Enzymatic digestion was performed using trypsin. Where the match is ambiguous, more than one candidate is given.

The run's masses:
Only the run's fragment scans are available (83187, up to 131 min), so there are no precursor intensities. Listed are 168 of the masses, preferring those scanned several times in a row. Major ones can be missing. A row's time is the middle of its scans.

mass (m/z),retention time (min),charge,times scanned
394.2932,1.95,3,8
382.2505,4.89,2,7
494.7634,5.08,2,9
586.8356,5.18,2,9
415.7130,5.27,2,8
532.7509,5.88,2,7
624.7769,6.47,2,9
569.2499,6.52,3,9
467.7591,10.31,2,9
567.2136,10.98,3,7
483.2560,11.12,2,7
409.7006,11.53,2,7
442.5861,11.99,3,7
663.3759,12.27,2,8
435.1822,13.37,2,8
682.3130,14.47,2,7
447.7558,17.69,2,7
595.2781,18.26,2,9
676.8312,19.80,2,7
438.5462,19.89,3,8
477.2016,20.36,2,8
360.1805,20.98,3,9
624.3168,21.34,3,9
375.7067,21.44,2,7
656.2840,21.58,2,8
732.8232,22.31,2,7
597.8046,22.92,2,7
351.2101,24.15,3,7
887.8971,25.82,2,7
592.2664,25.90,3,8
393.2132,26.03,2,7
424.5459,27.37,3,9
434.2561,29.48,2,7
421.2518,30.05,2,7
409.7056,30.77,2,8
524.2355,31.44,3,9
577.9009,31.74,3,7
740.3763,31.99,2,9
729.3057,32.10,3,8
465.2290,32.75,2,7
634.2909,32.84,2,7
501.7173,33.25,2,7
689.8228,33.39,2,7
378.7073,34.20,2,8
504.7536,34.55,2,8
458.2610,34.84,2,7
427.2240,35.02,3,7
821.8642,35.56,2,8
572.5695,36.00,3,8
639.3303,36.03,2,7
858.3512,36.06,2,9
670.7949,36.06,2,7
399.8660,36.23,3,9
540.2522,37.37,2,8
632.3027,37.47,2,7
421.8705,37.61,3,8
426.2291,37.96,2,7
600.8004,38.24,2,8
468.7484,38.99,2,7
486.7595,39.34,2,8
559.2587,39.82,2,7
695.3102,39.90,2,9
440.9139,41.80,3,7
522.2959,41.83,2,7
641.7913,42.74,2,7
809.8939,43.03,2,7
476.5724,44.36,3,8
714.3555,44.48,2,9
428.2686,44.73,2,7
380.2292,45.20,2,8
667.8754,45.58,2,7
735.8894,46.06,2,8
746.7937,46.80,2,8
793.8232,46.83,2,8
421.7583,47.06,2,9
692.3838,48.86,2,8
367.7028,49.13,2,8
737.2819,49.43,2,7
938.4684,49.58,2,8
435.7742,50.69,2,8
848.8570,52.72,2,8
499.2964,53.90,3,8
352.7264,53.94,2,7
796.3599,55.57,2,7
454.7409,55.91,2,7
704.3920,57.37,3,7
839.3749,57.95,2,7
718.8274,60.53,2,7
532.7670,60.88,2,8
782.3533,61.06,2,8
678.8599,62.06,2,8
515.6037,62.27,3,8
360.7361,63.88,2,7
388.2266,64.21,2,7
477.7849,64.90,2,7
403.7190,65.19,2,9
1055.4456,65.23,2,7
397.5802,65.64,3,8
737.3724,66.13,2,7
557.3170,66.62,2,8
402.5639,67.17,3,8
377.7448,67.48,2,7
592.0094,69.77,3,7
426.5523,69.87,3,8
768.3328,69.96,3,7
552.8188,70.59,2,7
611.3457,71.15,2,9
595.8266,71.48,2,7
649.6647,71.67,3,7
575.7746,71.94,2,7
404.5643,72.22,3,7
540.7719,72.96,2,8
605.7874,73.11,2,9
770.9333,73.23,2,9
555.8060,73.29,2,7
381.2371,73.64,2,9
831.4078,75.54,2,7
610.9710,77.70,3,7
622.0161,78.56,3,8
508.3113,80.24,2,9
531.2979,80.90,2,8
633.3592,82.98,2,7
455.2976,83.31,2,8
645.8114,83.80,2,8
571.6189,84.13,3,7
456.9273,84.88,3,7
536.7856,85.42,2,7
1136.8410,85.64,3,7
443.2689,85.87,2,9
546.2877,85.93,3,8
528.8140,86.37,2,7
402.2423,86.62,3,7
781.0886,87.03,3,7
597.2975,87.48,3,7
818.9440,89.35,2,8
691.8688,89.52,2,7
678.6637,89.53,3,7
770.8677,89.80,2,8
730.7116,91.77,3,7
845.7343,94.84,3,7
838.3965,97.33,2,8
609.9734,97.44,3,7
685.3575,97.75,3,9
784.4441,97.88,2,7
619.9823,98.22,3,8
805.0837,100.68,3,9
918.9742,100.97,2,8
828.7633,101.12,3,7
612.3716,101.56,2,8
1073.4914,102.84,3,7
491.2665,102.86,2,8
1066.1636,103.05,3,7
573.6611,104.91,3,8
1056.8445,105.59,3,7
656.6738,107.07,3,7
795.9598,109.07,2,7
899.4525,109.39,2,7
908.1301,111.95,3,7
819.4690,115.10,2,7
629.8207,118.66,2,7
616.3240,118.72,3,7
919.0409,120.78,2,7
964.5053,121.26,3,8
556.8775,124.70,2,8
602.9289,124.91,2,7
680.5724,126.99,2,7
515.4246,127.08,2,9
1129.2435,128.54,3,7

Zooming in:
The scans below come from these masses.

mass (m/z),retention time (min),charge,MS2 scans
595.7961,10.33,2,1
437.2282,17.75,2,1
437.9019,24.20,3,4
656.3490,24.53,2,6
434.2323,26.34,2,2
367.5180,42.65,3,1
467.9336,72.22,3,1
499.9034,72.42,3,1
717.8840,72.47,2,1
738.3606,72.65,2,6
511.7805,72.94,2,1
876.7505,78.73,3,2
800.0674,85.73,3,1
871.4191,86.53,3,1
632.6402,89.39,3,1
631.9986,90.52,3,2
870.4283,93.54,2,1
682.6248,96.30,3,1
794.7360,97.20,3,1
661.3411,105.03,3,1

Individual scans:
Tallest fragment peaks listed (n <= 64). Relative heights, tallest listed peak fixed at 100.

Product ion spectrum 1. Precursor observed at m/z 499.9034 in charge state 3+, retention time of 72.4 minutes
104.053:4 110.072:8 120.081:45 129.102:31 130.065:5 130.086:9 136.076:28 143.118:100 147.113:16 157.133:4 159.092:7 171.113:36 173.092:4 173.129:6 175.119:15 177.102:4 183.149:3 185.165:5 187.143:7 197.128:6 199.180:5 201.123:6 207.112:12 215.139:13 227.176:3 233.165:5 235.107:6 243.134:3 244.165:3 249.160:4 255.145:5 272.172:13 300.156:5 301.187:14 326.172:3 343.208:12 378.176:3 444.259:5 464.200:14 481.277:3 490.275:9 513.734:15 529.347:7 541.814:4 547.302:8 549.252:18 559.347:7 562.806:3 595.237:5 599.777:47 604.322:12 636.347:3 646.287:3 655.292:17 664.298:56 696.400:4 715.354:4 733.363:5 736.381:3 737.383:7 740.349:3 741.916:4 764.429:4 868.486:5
Sequences that fit:
* GLETAVGDEGGFAPR with a sodium ion in place of a proton (+21.982 Da) (unlocalised) | 0.90
Marked peaks:
immonium F: 120.081
a2: 143.118
b2: 171.113
internal-TA: 173.092
y1: 175.119
internal-LE-CO: 215.139
internal-LE: 243.134
y2-NH3: 255.145
y2: 272.172
b3: 300.156
y3: 343.208
y9^2: 464.200
y4: 490.275
y10^2: 513.734
y5: 547.302
y11^2: 549.252
y12^2: 599.777
y6: 604.322
y13-H2O^2: 655.292
y13^2: 664.298
y7-H2O: 715.354
y7: 733.363

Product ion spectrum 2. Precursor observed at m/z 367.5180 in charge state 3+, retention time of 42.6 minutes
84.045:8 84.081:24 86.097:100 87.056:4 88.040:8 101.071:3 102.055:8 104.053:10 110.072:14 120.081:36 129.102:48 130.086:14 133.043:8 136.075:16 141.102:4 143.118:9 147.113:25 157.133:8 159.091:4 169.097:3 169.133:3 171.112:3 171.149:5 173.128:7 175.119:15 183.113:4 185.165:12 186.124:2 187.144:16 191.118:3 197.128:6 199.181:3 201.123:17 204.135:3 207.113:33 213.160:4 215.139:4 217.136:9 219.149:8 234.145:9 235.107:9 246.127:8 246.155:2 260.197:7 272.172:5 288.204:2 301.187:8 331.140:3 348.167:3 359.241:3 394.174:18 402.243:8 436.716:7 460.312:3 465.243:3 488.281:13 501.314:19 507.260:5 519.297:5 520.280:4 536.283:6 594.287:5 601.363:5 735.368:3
Sequences that fit:
* DIHVEIC(cam)SK | 0.99
Marked peaks:
immonium E-H2O: 84.045
immonium K-NH3: 84.081
immonium L/I: 86.097
a1: 88.040
immonium E: 102.055
immonium H: 110.072
y1-H2O: 129.102
y1-NH3: 130.086
immonium C(cam): 133.043
y1: 147.113
a2: 201.123
y2: 234.145
b3-H2O: 348.167
y3: 394.174
y7^2: 436.716
b4: 465.243
y4: 507.260
b5: 594.287
y6: 735.368

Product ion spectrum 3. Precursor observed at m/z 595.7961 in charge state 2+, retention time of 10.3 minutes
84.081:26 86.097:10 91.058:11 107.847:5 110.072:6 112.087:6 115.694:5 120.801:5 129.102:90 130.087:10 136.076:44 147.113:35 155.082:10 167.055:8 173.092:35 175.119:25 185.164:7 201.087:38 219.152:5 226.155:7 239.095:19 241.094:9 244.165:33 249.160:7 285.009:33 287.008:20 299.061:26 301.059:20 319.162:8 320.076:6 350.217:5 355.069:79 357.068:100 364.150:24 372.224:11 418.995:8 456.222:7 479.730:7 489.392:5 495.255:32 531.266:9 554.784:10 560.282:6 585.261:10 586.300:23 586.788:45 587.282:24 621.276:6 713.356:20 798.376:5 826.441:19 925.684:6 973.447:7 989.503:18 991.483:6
Sequences that fit:
* AEYLKEHGDK at M+1 | 0.99
Marked peaks:
immonium K-NH3: 84.081
immonium L/I: 86.097
immonium H: 110.072
y1-H2O: 129.102
y1-NH3: 130.087
immonium Y: 136.076
y1: 147.113
a2: 173.092
b2: 201.087
y3: 319.162
b3: 364.150
y4: 456.222
y8^2: 495.255
y5: 585.261
p-NH3^2: 586.788
y6: 713.356
y7: 826.441
y8: 989.503

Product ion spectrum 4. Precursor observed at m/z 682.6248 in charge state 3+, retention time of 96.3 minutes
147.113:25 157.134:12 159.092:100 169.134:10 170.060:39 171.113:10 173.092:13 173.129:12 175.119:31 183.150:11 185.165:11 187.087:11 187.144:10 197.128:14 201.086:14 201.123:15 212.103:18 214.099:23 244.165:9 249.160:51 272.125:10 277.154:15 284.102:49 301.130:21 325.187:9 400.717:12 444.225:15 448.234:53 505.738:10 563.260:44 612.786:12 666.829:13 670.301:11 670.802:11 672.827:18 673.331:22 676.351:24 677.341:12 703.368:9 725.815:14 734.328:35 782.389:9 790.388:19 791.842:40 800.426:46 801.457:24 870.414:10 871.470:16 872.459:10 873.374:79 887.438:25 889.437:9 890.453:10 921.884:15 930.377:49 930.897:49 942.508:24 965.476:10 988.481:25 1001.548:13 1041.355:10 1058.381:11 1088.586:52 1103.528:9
Sequences that fit:
* WNYDQDVDTPNLDAMAR and a sodium ion in place of a proton (+21.982 Da), position not fixed by the fragments | 0.90
Marked peaks:
immonium W: 159.092
y1: 175.119
internal-PN: 212.103
b2-NH3: 284.102
b2: 301.130
internal-PNL: 325.187
y8^2: 444.225
y4: 448.234
y5: 563.260
y11^2: 612.786
y12^2: 670.301
y12^2+i: 670.802
y6: 676.351
y13-NH3^2: 725.815
y13^2: 734.328
y7: 790.388
y14^2: 791.842
y8-NH3: 870.414
y15^2: 873.374
y8: 887.438
y16-NH3^2: 921.884
y9: 988.481
b8-NH3: 1041.355
b8: 1058.381

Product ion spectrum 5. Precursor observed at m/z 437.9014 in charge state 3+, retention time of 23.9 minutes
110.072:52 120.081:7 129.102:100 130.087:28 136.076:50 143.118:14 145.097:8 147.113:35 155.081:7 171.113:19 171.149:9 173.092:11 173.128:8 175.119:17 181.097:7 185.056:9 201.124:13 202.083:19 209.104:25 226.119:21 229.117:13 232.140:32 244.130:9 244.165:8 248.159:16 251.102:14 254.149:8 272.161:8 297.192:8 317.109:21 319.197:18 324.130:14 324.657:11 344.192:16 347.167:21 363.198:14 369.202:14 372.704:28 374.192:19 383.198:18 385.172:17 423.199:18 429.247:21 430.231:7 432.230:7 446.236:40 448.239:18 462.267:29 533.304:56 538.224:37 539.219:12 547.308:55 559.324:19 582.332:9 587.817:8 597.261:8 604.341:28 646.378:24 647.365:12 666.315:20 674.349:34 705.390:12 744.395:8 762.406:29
Sequences that fit:
* HADVDKVVEATK | 0.99
Marked peaks:
immonium H: 110.072
y1-H2O: 129.102
y1-NH3: 130.087
y1: 147.113
b2: 209.104
y2: 248.159
y3: 319.197
b3: 324.130
b6-H2O^2: 324.657
b7-H2O^2: 374.192
b7^2: 383.198
b4: 423.199
y4-H2O: 430.231
p-NH3^3: 432.230
y4: 448.239
b5: 538.224
y5: 547.308
y11^2: 587.817
y6: 646.378
b6: 666.315

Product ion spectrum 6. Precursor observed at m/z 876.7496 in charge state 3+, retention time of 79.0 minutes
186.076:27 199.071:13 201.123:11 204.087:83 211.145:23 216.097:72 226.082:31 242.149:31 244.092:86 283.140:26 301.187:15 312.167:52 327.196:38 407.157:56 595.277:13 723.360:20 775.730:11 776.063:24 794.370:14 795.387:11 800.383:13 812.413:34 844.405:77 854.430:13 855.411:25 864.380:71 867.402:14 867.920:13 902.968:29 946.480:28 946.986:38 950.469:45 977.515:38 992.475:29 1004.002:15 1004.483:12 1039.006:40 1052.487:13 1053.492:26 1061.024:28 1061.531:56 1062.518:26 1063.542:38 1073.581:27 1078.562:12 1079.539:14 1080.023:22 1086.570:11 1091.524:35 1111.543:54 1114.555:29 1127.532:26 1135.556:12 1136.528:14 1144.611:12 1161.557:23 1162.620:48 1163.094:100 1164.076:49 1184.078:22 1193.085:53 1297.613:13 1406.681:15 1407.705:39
Sequences that fit:
* NEYTNDSSVVLTDVVKPGDTM(ox)EAK | 0.90
Marked peaks:
y2-NH3: 201.123
a2: 216.097
b2-H2O: 226.082
b2: 244.092
b3: 407.157
y5: 595.277
y8-CH4SO: 800.383
p-CH4SO^3: 855.411
y8: 864.380
y17^2: 902.968
y18^2: 946.480
y18^2+i: 946.986
y9: 992.475
y19^2: 1004.002
y20^2: 1061.024
y20^2+i: 1061.531
y10: 1091.524
y21^2: 1111.543
y22-H2O^2: 1184.078
y22^2: 1193.085
y13: 1406.681

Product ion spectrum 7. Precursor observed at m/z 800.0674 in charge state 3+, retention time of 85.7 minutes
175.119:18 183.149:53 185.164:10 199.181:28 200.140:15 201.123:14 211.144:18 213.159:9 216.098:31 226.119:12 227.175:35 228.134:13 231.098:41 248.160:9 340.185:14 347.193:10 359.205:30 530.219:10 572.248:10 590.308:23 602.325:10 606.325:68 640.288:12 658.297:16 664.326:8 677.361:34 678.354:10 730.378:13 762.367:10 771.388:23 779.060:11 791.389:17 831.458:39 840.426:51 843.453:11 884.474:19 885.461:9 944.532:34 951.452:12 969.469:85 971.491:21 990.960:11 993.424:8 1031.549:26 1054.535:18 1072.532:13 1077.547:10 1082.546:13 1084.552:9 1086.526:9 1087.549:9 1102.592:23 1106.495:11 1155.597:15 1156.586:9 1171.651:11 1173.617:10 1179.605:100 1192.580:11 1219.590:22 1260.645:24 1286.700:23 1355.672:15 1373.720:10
Sequences that fit:
* ILKDGEDISTM(ox)PIEYAPNFTK | 0.99
Marked peaks:
internal-PI-CO: 183.149
a2: 199.181
internal-IS: 201.123
internal-PI: 211.144
b2: 227.175
y2: 248.160
internal-PIE: 340.185
y10^2: 590.308
y5: 606.325
y6: 677.361
y20^3: 762.367
b7: 771.388
y7: 840.426
b8: 884.474
y8-H2O: 951.452
y8: 969.469
b10-H2O: 1054.535
y9: 1082.546
b11-CH4SO: 1155.597
y10: 1179.605
b11: 1219.590

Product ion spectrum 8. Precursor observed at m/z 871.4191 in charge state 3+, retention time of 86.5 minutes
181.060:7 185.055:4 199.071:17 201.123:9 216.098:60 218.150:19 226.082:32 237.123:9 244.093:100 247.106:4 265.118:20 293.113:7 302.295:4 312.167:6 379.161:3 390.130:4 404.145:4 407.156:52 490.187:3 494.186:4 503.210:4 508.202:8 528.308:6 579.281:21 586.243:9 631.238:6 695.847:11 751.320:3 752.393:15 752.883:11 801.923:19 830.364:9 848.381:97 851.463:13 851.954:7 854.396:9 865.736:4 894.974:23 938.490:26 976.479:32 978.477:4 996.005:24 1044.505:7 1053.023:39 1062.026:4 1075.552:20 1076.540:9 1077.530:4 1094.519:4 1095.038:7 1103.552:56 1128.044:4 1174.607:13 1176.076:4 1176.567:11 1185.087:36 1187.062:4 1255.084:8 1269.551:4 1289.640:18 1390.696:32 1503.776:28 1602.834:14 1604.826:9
Against scan 6, the neutral mass is about 15.99 Da lighter. Recurring here: scan 6's b2 and b3. Shifted by that mass: that scan's y5 to 579.281, y8 to 848.381, y9 to 976.479, y10 to 1075.552, y13 to 1390.696.
Sequences that fit:
* NEYTNDSSVVLTDVVKPGDTMEAK | 0.99
Marked peaks:
y2-NH3: 201.123
a2: 216.098
y2: 218.150
b2-H2O: 226.082
internal-YT-CO: 237.123
b2: 244.093
internal-YT-H2O: 247.106
internal-YT: 265.118
internal-EY: 293.113
a3: 379.161
b3-NH3: 390.130
b3: 407.156
b4-H2O: 490.187
internal-YTND: 494.186
b4: 508.202
y5: 579.281
internal-PGDTME: 631.238
y13^2: 695.847
y7: 751.320
y14^2: 752.393
y15^2: 801.923
y8-H2O: 830.364
y8: 848.381
y16^2: 851.463
p-NH3^3: 865.736
y17^2: 894.974
y18^2: 938.490
y9: 976.479
y19^2: 996.005
y20-NH3^2: 1044.505
y20^2: 1053.023
y10: 1075.552
y21-NH3^2: 1095.038
y21^2: 1103.552
y11: 1174.607
y22-H2O^2: 1176.076
y22-NH3^2: 1176.567
y22^2: 1185.087
y12: 1289.640
y13: 1390.696
y14: 1503.776
y15: 1602.834

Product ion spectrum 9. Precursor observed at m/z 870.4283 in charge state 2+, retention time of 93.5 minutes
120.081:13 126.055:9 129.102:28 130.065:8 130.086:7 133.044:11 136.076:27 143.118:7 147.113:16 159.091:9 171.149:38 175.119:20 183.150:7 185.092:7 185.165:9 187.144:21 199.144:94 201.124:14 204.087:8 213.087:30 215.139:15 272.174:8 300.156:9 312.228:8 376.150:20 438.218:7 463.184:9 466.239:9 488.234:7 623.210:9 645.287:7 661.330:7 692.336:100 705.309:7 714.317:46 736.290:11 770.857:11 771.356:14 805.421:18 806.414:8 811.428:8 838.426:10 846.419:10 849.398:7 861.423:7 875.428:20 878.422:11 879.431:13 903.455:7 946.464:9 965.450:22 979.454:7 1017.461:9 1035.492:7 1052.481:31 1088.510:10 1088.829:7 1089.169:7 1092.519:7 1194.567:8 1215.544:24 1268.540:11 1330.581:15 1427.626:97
Sequences that fit:
* VVIPDYSC(cam)IPEQYR at M+1 | 0.99
Marked peaks:
immonium C(cam): 133.044
immonium Y: 136.076
a2: 171.149
y1: 175.119
internal-PD-CO: 185.092
b2: 199.144
internal-PD: 213.087
b3: 312.228
internal-PDY: 376.150
internal-PDYS: 463.184
y3: 466.239
internal-PDYSC(cam): 623.210
y5: 692.336
y11-H2O^2: 705.309
y11^2: 714.317
y12^2: 770.857
y12^2+i: 771.356
y6: 805.421
y7: 965.450
y8: 1052.481
y9: 1215.544
y10: 1330.581
y11: 1427.626

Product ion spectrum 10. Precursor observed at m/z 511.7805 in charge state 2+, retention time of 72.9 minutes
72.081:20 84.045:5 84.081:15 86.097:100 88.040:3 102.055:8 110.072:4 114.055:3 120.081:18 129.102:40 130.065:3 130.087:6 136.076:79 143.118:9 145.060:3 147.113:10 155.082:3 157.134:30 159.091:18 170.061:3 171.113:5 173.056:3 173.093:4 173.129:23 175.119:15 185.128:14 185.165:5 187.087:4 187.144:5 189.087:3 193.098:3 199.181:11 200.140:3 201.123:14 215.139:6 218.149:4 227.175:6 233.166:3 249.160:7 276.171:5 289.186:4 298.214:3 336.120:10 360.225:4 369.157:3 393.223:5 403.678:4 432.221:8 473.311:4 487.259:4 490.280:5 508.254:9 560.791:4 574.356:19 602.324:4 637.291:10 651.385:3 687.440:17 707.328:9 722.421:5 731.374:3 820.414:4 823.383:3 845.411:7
Sequences that fit:
* DGYLTLAAAK | 0.99
Marked peaks:
immonium K-NH3: 84.081
immonium L/I: 86.097
a1: 88.040
y1-H2O: 129.102
y1-NH3: 130.087
immonium Y: 136.076
a2: 145.060
y1: 147.113
internal-LA-CO: 157.134
b2: 173.056
internal-LA: 185.128
internal-LT-CO: 187.144
y2-H2O: 200.140
y2-NH3: 201.123
internal-LT: 215.139
y2: 218.149
y3: 289.186
b3: 336.120
y4: 360.225
y5: 473.311
y6: 574.356
y7: 687.440

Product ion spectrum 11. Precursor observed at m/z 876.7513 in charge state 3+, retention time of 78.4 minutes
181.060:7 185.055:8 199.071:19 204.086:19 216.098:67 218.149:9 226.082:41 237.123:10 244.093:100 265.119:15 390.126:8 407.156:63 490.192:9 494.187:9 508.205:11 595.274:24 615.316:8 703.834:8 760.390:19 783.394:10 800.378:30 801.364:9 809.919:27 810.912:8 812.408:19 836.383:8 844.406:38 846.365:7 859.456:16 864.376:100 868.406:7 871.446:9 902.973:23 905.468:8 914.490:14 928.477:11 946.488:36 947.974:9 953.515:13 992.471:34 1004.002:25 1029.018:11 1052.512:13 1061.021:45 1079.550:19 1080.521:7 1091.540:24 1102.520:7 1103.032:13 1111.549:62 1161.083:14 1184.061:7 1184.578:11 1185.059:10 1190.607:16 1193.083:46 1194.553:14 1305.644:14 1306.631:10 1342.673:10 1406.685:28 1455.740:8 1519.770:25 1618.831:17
The same precursor as scan 6. The peaks in common include scan 6's y10, y13, y17^2, y18^2, y19^2, y20^2, y21^2 and y22^2.
Sequences that fit:
* NEYTNDSSVVLTDVVKPGDTM(ox)EAK | 0.99
Marked peaks:
a2: 216.098
y2: 218.149
b2-H2O: 226.082
internal-YT-CO: 237.123
b2: 244.093
internal-YT: 265.119
b3-NH3: 390.126
b3: 407.156
b4-H2O: 490.192
internal-YTND: 494.187
b4: 508.205
y5: 595.274
y14^2: 760.390
y8-CH4SO: 800.378
y15^2: 809.919
y8-H2O: 846.365
y16^2: 859.456
y8: 864.376
y17^2: 902.973
y18-CH4SO^2: 914.490
y9-CH4SO: 928.477
y18^2: 946.488
y9: 992.471
y19^2: 1004.002
y20-CH4SO^2: 1029.018
y20-NH3^2: 1052.512
y20^2: 1061.021
y21-CH4SO^2: 1079.550
y10: 1091.540
y21-NH3^2: 1103.032
y21^2: 1111.549
y22-CH4SO^2: 1161.083
y11: 1190.607
y22^2: 1193.083
y12: 1305.644
y13: 1406.685
y14: 1519.770
y15: 1618.831

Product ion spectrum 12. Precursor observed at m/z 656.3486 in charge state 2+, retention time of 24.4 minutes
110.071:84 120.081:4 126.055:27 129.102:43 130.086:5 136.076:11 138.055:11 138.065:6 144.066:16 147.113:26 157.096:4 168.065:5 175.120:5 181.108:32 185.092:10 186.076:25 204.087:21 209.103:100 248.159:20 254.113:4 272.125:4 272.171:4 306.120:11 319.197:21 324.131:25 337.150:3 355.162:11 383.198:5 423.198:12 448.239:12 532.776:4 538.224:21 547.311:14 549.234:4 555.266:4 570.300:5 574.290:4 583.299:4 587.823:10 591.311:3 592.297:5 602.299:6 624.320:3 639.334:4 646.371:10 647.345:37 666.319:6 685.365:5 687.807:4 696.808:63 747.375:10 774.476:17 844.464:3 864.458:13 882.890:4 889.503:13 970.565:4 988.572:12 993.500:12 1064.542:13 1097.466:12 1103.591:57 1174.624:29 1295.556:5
Same neutral mass as scan 5, in a different charge state. Recurring here: that scan's b7^2, y1, y2, y3, y4, y5, y6 and y11^2.
Sequences that fit:
* HADVDKVVEATK | 0.99
Marked peaks:
immonium H: 110.071
y1-H2O: 129.102
y1-NH3: 130.086
y1: 147.113
a2: 181.108
b2: 209.103
y2: 248.159
b3-H2O: 306.120
y3: 319.197
b3: 324.131
b7^2: 383.198
b4: 423.198
y4: 448.239
b10^2: 532.776
b5: 538.224
y5: 547.311
b11-H2O^2: 574.290
b11^2: 583.299
y11^2: 587.823
y6: 646.371
p-H2O^2: 647.345
b6: 666.319
b7-H2O: 747.375
y7: 774.476
b8: 864.458
y8: 889.503
y9-H2O: 970.565
y9: 988.572
b9: 993.500
b10: 1064.542
y10: 1103.591
y11: 1174.624

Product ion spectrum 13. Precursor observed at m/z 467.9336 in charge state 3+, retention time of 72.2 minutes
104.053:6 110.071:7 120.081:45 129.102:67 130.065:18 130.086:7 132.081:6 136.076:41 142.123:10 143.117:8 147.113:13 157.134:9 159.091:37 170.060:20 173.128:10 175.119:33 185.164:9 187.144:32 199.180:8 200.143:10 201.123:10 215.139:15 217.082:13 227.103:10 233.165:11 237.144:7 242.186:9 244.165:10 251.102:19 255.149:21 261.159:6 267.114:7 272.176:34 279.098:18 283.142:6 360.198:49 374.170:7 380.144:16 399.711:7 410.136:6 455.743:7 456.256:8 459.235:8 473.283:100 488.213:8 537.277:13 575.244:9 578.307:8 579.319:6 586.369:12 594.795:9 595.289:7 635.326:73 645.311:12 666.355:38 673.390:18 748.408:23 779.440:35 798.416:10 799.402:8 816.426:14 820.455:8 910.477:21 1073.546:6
Sequences that fit:
* KIPEFNSIIGQR | 0.99
Marked peaks:
immonium F: 120.081
y1: 175.119
y4^2: 237.144
b2: 242.186
y3: 360.198
internal-PEF: 374.170
b7-H2O^2: 399.711
y4-NH3: 456.256
y4: 473.283
internal-PEFN: 488.213
internal-PEFNS: 575.244
y5: 586.369
b7-H2O: 798.416
b7-NH3: 799.402
b7: 816.426

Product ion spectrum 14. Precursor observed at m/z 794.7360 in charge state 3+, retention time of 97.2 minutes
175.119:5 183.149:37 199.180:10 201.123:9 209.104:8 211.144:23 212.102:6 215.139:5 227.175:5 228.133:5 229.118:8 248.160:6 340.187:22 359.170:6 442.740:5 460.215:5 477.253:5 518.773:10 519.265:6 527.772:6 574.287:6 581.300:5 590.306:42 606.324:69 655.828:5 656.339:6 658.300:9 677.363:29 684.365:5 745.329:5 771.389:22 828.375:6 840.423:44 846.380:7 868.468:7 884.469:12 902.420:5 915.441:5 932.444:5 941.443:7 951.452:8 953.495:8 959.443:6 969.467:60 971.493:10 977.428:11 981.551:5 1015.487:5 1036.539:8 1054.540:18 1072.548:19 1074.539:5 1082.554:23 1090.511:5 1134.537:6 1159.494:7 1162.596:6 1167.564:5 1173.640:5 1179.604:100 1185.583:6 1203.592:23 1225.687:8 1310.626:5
Against scan 7, the neutral mass is about 15.99 Da lighter. Shared peaks include that scan's y2, y5, y6, y7, y8, y9, y10 and y10^2. Shifted by that mass: that scan's b11 to 1203.592.
Sequences that fit:
* ILKDGEDISTMPIEYAPNFTK | 0.99
Marked peaks:
internal-PI-CO: 183.149
a2: 199.180
internal-IS: 201.123
internal-PI: 211.144
internal-PN: 212.102
b2: 227.175
internal-DI: 229.118
y2: 248.160
internal-PIE: 340.187
internal-PNF: 359.170
b8^2: 442.740
internal-PNFT: 460.215
b9-H2O^2: 477.253
b10-H2O^2: 527.772
internal-PIEYA: 574.287
y10-H2O^2: 581.300
y10^2: 590.306
y5: 606.324
y11^2: 655.828
y6: 677.363
b7: 771.389
y7: 840.423
b8: 884.469
y8-H2O: 951.452
b9-H2O: 953.495
y8: 969.467
b9: 971.493
b10-H2O: 1054.540
b10: 1072.548
y9: 1082.554
y10: 1179.604
b11-H2O: 1185.583
b11: 1203.592

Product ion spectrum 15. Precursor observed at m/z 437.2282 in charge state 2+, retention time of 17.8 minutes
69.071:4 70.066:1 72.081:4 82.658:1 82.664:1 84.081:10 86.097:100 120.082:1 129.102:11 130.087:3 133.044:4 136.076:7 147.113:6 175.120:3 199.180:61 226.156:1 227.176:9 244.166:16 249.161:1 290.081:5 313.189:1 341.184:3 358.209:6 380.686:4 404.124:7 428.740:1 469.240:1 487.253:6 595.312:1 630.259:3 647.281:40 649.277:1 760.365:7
Sequences that fit:
* IIC(cam)ENPK | 0.99
Marked peaks:
immonium P: 70.066
immonium K-NH3: 84.081
immonium L/I: 86.097
y1-H2O: 129.102
y1-NH3: 130.087
immonium C(cam): 133.044
y1: 147.113
a2: 199.180
y2-H2O: 226.156
b2: 227.176
y2: 244.166
internal-C(cam)E: 290.081
y3-NH3: 341.184
y3: 358.209
y6^2: 380.686
internal-C(cam)EN: 404.124
y4-H2O: 469.240
y4: 487.253
y5-NH3: 630.259
y5: 647.281
y6: 760.365

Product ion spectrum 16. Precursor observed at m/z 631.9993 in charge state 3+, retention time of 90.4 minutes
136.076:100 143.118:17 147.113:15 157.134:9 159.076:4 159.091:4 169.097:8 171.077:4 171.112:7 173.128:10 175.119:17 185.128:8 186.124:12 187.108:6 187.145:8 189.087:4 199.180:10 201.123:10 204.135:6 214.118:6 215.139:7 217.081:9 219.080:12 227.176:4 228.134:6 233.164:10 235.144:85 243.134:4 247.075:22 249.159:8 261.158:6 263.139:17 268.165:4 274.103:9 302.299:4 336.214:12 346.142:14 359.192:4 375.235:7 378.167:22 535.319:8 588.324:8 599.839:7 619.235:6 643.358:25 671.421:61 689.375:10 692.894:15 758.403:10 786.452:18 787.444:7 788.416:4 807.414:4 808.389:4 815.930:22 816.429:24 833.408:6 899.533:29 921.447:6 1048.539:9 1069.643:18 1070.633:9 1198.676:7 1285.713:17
Sequences that fit:
* YVDMVSEGILDPAKVTR at M+1 | 0.99
Marked peaks:
immonium Y: 136.076
internal-GI-CO: 143.118
internal-PA: 169.097
internal-GI: 171.112
internal-VT-CO: 173.128
y1: 175.119
internal-VS: 187.108
internal-SE-CO: 189.087
internal-IL-CO: 199.180
internal-VT: 201.123
internal-SE: 217.081
internal-DM-CO: 219.080
internal-IL: 227.176
a2: 235.144
internal-DM: 247.075
b2: 263.139
internal-SEG: 274.103
y6^2: 336.214
internal-VDM: 346.142
y3: 375.235
b3: 378.167
y10^2: 535.319
y11^2: 599.839
y12^2: 643.358
y6: 671.421
y13^2: 692.894
y7: 786.452
y15-NH3^2: 807.414
y15^2: 815.930
y15^2+i: 816.429
y8: 899.533
y10: 1069.643
y11: 1198.676
y12: 1285.713

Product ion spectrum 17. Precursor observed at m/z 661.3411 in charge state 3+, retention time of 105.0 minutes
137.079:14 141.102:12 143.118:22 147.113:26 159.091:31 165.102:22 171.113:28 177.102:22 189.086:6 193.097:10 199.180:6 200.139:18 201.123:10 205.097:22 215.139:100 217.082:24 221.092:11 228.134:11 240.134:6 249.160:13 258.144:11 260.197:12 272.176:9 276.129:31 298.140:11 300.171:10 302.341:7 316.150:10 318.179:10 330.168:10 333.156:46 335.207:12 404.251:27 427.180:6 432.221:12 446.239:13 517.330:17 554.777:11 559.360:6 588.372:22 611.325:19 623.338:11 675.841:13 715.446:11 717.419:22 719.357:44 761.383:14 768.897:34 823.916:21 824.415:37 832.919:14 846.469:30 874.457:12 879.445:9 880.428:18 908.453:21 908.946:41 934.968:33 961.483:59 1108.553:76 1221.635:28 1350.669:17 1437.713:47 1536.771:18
Sequences that fit:
* IGFQVSELFDEEALKEK | 0.99
Marked peaks:
a2: 143.118
y1: 147.113
b2: 171.113
internal-GF-CO: 177.102
internal-SE-CO: 189.086
internal-QV-CO: 200.139
internal-GF: 205.097
internal-SE: 217.082
internal-QV: 228.134
y2-H2O: 258.144
internal-VSE-H2O: 298.140
b3-H2O: 300.171
internal-VSE: 316.150
b3: 318.179
internal-SEL: 330.168
internal-GFQ: 333.156
y3: 404.251
internal-GFQV: 432.221
b4: 446.239
y4: 517.330
y9^2: 554.777
y5: 588.372
y10^2: 611.325
y11^2: 675.841
y6: 717.419
y12^2: 719.357
b7: 761.383
y13^2: 768.897
y14-H2O^2: 823.916
y14-NH3^2: 824.415
y14^2: 832.919
y7: 846.469
b8: 874.457
y16^2: 934.968
y8: 961.483
y9: 1108.553
y10: 1221.635
y11: 1350.669
y12: 1437.713
y13: 1536.771

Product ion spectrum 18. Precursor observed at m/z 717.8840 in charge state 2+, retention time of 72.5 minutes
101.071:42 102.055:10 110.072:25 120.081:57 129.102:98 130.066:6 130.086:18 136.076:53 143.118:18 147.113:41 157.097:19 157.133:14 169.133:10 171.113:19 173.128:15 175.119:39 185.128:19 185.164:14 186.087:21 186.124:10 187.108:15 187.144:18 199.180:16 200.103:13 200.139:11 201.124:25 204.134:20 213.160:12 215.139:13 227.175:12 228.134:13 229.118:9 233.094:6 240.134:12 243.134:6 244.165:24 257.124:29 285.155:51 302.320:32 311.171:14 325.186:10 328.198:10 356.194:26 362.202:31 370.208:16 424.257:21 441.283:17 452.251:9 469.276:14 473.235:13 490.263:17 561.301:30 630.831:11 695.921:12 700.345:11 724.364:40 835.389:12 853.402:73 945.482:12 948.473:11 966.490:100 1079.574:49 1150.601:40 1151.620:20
Sequences that fit:
* VGQALLEYAQGTGK | 0.99
Marked peaks:
immonium Q: 101.071
immonium E: 102.055
a2: 129.102
y1-NH3: 130.086
immonium Y: 136.076
y1: 147.113
b2: 157.097
internal-AL-CO: 157.133
internal-AL: 185.128
internal-GQ: 186.087
y2-H2O: 186.124
y2-NH3: 187.108
internal-LL-CO: 199.180
internal-QA: 200.103
y2: 204.134
internal-LE-CO: 215.139
internal-LL: 227.175
internal-LE: 243.134
internal-GQA: 257.124
b3: 285.155
a4: 328.198
b4: 356.194
y4: 362.202
internal-GQAL: 370.208
a5: 441.283
b5-NH3: 452.251
b5: 469.276
y5-NH3: 473.235
y5: 490.263
y6: 561.301
y12-H2O^2: 630.831
y7: 724.364
y8-H2O: 835.389
y8: 853.402
y9-H2O: 948.473
y9: 966.490
y10: 1079.574
y11: 1150.601

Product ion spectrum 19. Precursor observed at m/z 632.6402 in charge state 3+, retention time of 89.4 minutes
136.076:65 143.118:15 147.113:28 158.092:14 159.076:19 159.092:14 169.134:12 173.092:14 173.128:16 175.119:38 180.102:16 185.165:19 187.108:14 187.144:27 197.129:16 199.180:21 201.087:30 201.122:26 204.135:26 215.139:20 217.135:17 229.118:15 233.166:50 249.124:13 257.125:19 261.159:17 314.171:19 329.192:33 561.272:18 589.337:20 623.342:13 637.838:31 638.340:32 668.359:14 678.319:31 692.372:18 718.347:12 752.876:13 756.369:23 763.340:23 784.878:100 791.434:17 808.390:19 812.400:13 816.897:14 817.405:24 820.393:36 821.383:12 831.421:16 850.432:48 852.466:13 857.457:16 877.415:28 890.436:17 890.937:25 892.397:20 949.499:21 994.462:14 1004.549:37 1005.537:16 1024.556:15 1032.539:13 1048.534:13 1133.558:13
Sequences that fit:
* AANAGGVAVSALEMAQNSGR with a sodium ion in place of a proton (+21.982 Da) (unlocalised) | 0.30
Marked peaks:
y1-NH3: 158.092
y1: 175.119
b3: 257.125
y5: 561.272
y13^2: 678.319
y15^2: 756.369
y16^2: 784.878
y17^2: 820.393
y18^2: 877.415
b13: 1133.558

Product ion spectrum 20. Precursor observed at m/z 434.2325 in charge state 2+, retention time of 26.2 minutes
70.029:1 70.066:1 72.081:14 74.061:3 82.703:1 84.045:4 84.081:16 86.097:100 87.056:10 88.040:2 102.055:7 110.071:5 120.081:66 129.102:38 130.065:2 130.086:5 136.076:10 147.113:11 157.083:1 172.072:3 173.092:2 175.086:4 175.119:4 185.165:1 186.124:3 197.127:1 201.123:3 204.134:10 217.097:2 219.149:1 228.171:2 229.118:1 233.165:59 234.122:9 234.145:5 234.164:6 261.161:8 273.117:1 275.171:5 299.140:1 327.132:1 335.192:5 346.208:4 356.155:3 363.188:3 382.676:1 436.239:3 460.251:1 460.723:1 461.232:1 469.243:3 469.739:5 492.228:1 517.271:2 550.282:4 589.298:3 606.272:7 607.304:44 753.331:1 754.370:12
Sequences that fit:
* LFGNTTSK | 0.99
Marked peaks:
immonium T: 74.061
immonium K-NH3: 84.081
immonium L/I: 86.097
immonium N: 87.056
immonium F: 120.081
y1-H2O: 129.102
y1-NH3: 130.086
y1: 147.113
internal-GN: 172.072
a2: 233.165
y2: 234.145
b2: 261.161
internal-GNT: 273.117
y3: 335.192
y4: 436.239
y5: 550.282
y6-H2O: 589.298
y6: 607.304
y7: 754.370

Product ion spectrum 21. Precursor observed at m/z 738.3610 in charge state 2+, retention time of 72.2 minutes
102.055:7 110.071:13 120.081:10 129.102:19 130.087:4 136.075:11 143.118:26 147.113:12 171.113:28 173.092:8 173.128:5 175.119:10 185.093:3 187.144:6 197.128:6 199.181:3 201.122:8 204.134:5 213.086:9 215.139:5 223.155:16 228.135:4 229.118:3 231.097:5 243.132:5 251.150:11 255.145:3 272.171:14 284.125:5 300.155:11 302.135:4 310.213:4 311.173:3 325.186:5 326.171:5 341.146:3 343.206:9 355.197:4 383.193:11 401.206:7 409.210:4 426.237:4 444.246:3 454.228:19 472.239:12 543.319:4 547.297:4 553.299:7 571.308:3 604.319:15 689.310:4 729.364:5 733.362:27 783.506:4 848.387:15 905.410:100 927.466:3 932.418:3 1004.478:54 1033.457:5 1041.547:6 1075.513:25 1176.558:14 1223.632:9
Against scan 1, this peptide measures about 21.98 Da lighter. Recurring here: scan 1's b2, b3, y1, y2, y3, y5, y6 and y7.
Sequences that fit:
* GLETAVGDEGGFAPR | 0.99
Marked peaks:
immonium E: 102.055
immonium F: 120.081
a2: 143.118
b2: 171.113
internal-TA: 173.092
y1: 175.119
internal-ET-H2O: 213.086
internal-LE-CO: 215.139
internal-AVG: 228.135
internal-ET: 231.097
internal-LE: 243.132
y2-NH3: 255.145
y2: 272.171
internal-ETA-H2O: 284.125
b3: 300.155
internal-ETA: 302.135
y3: 343.206
b4-H2O: 383.193
b4: 401.206
a5: 444.246
b5-H2O: 454.228
b5: 472.239
y5: 547.297
b6-H2O: 553.299
b6: 571.308
y6: 604.319
y7: 733.362
y8: 848.387
y9: 905.410
y10: 1004.478
y11: 1075.513
y12: 1176.558

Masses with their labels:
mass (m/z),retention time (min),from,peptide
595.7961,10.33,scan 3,AEYLKEHGDK at M+1
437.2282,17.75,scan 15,IIC(cam)ENPK
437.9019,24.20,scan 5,HADVDKVVEATK
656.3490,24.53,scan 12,HADVDKVVEATK
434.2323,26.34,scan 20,LFGNTTSK
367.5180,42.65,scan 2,DIHVEIC(cam)SK
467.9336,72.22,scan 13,KIPEFNSIIGQR
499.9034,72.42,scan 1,GLETAVGDEGGFAPR with a sodium ion in place of a proton (+21.982 Da); the site is not settled
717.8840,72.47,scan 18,VGQALLEYAQGTGK
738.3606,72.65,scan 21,GLETAVGDEGGFAPR
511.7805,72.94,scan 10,DGYLTLAAAK
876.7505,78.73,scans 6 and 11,NEYTNDSSVVLTDVVKPGDTM(ox)EAK
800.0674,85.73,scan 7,ILKDGEDISTM(ox)PIEYAPNFTK
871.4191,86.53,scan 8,NEYTNDSSVVLTDVVKPGDTMEAK
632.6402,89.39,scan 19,"AANAGGVAVSALEMAQNSGR plus a sodium ion in place of a proton (+21.982 Da), site not determined (only a guess)"
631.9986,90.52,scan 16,YVDMVSEGILDPAKVTR at M+1
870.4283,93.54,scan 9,VVIPDYSC(cam)IPEQYR at M+1
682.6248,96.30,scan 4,WNYDQDVDTPNLDAMAR with a sodium ion in place of a proton (+21.982 Da) (unlocalised)
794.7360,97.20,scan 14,ILKDGEDISTMPIEYAPNFTK
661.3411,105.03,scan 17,IGFQVSELFDEEALKEK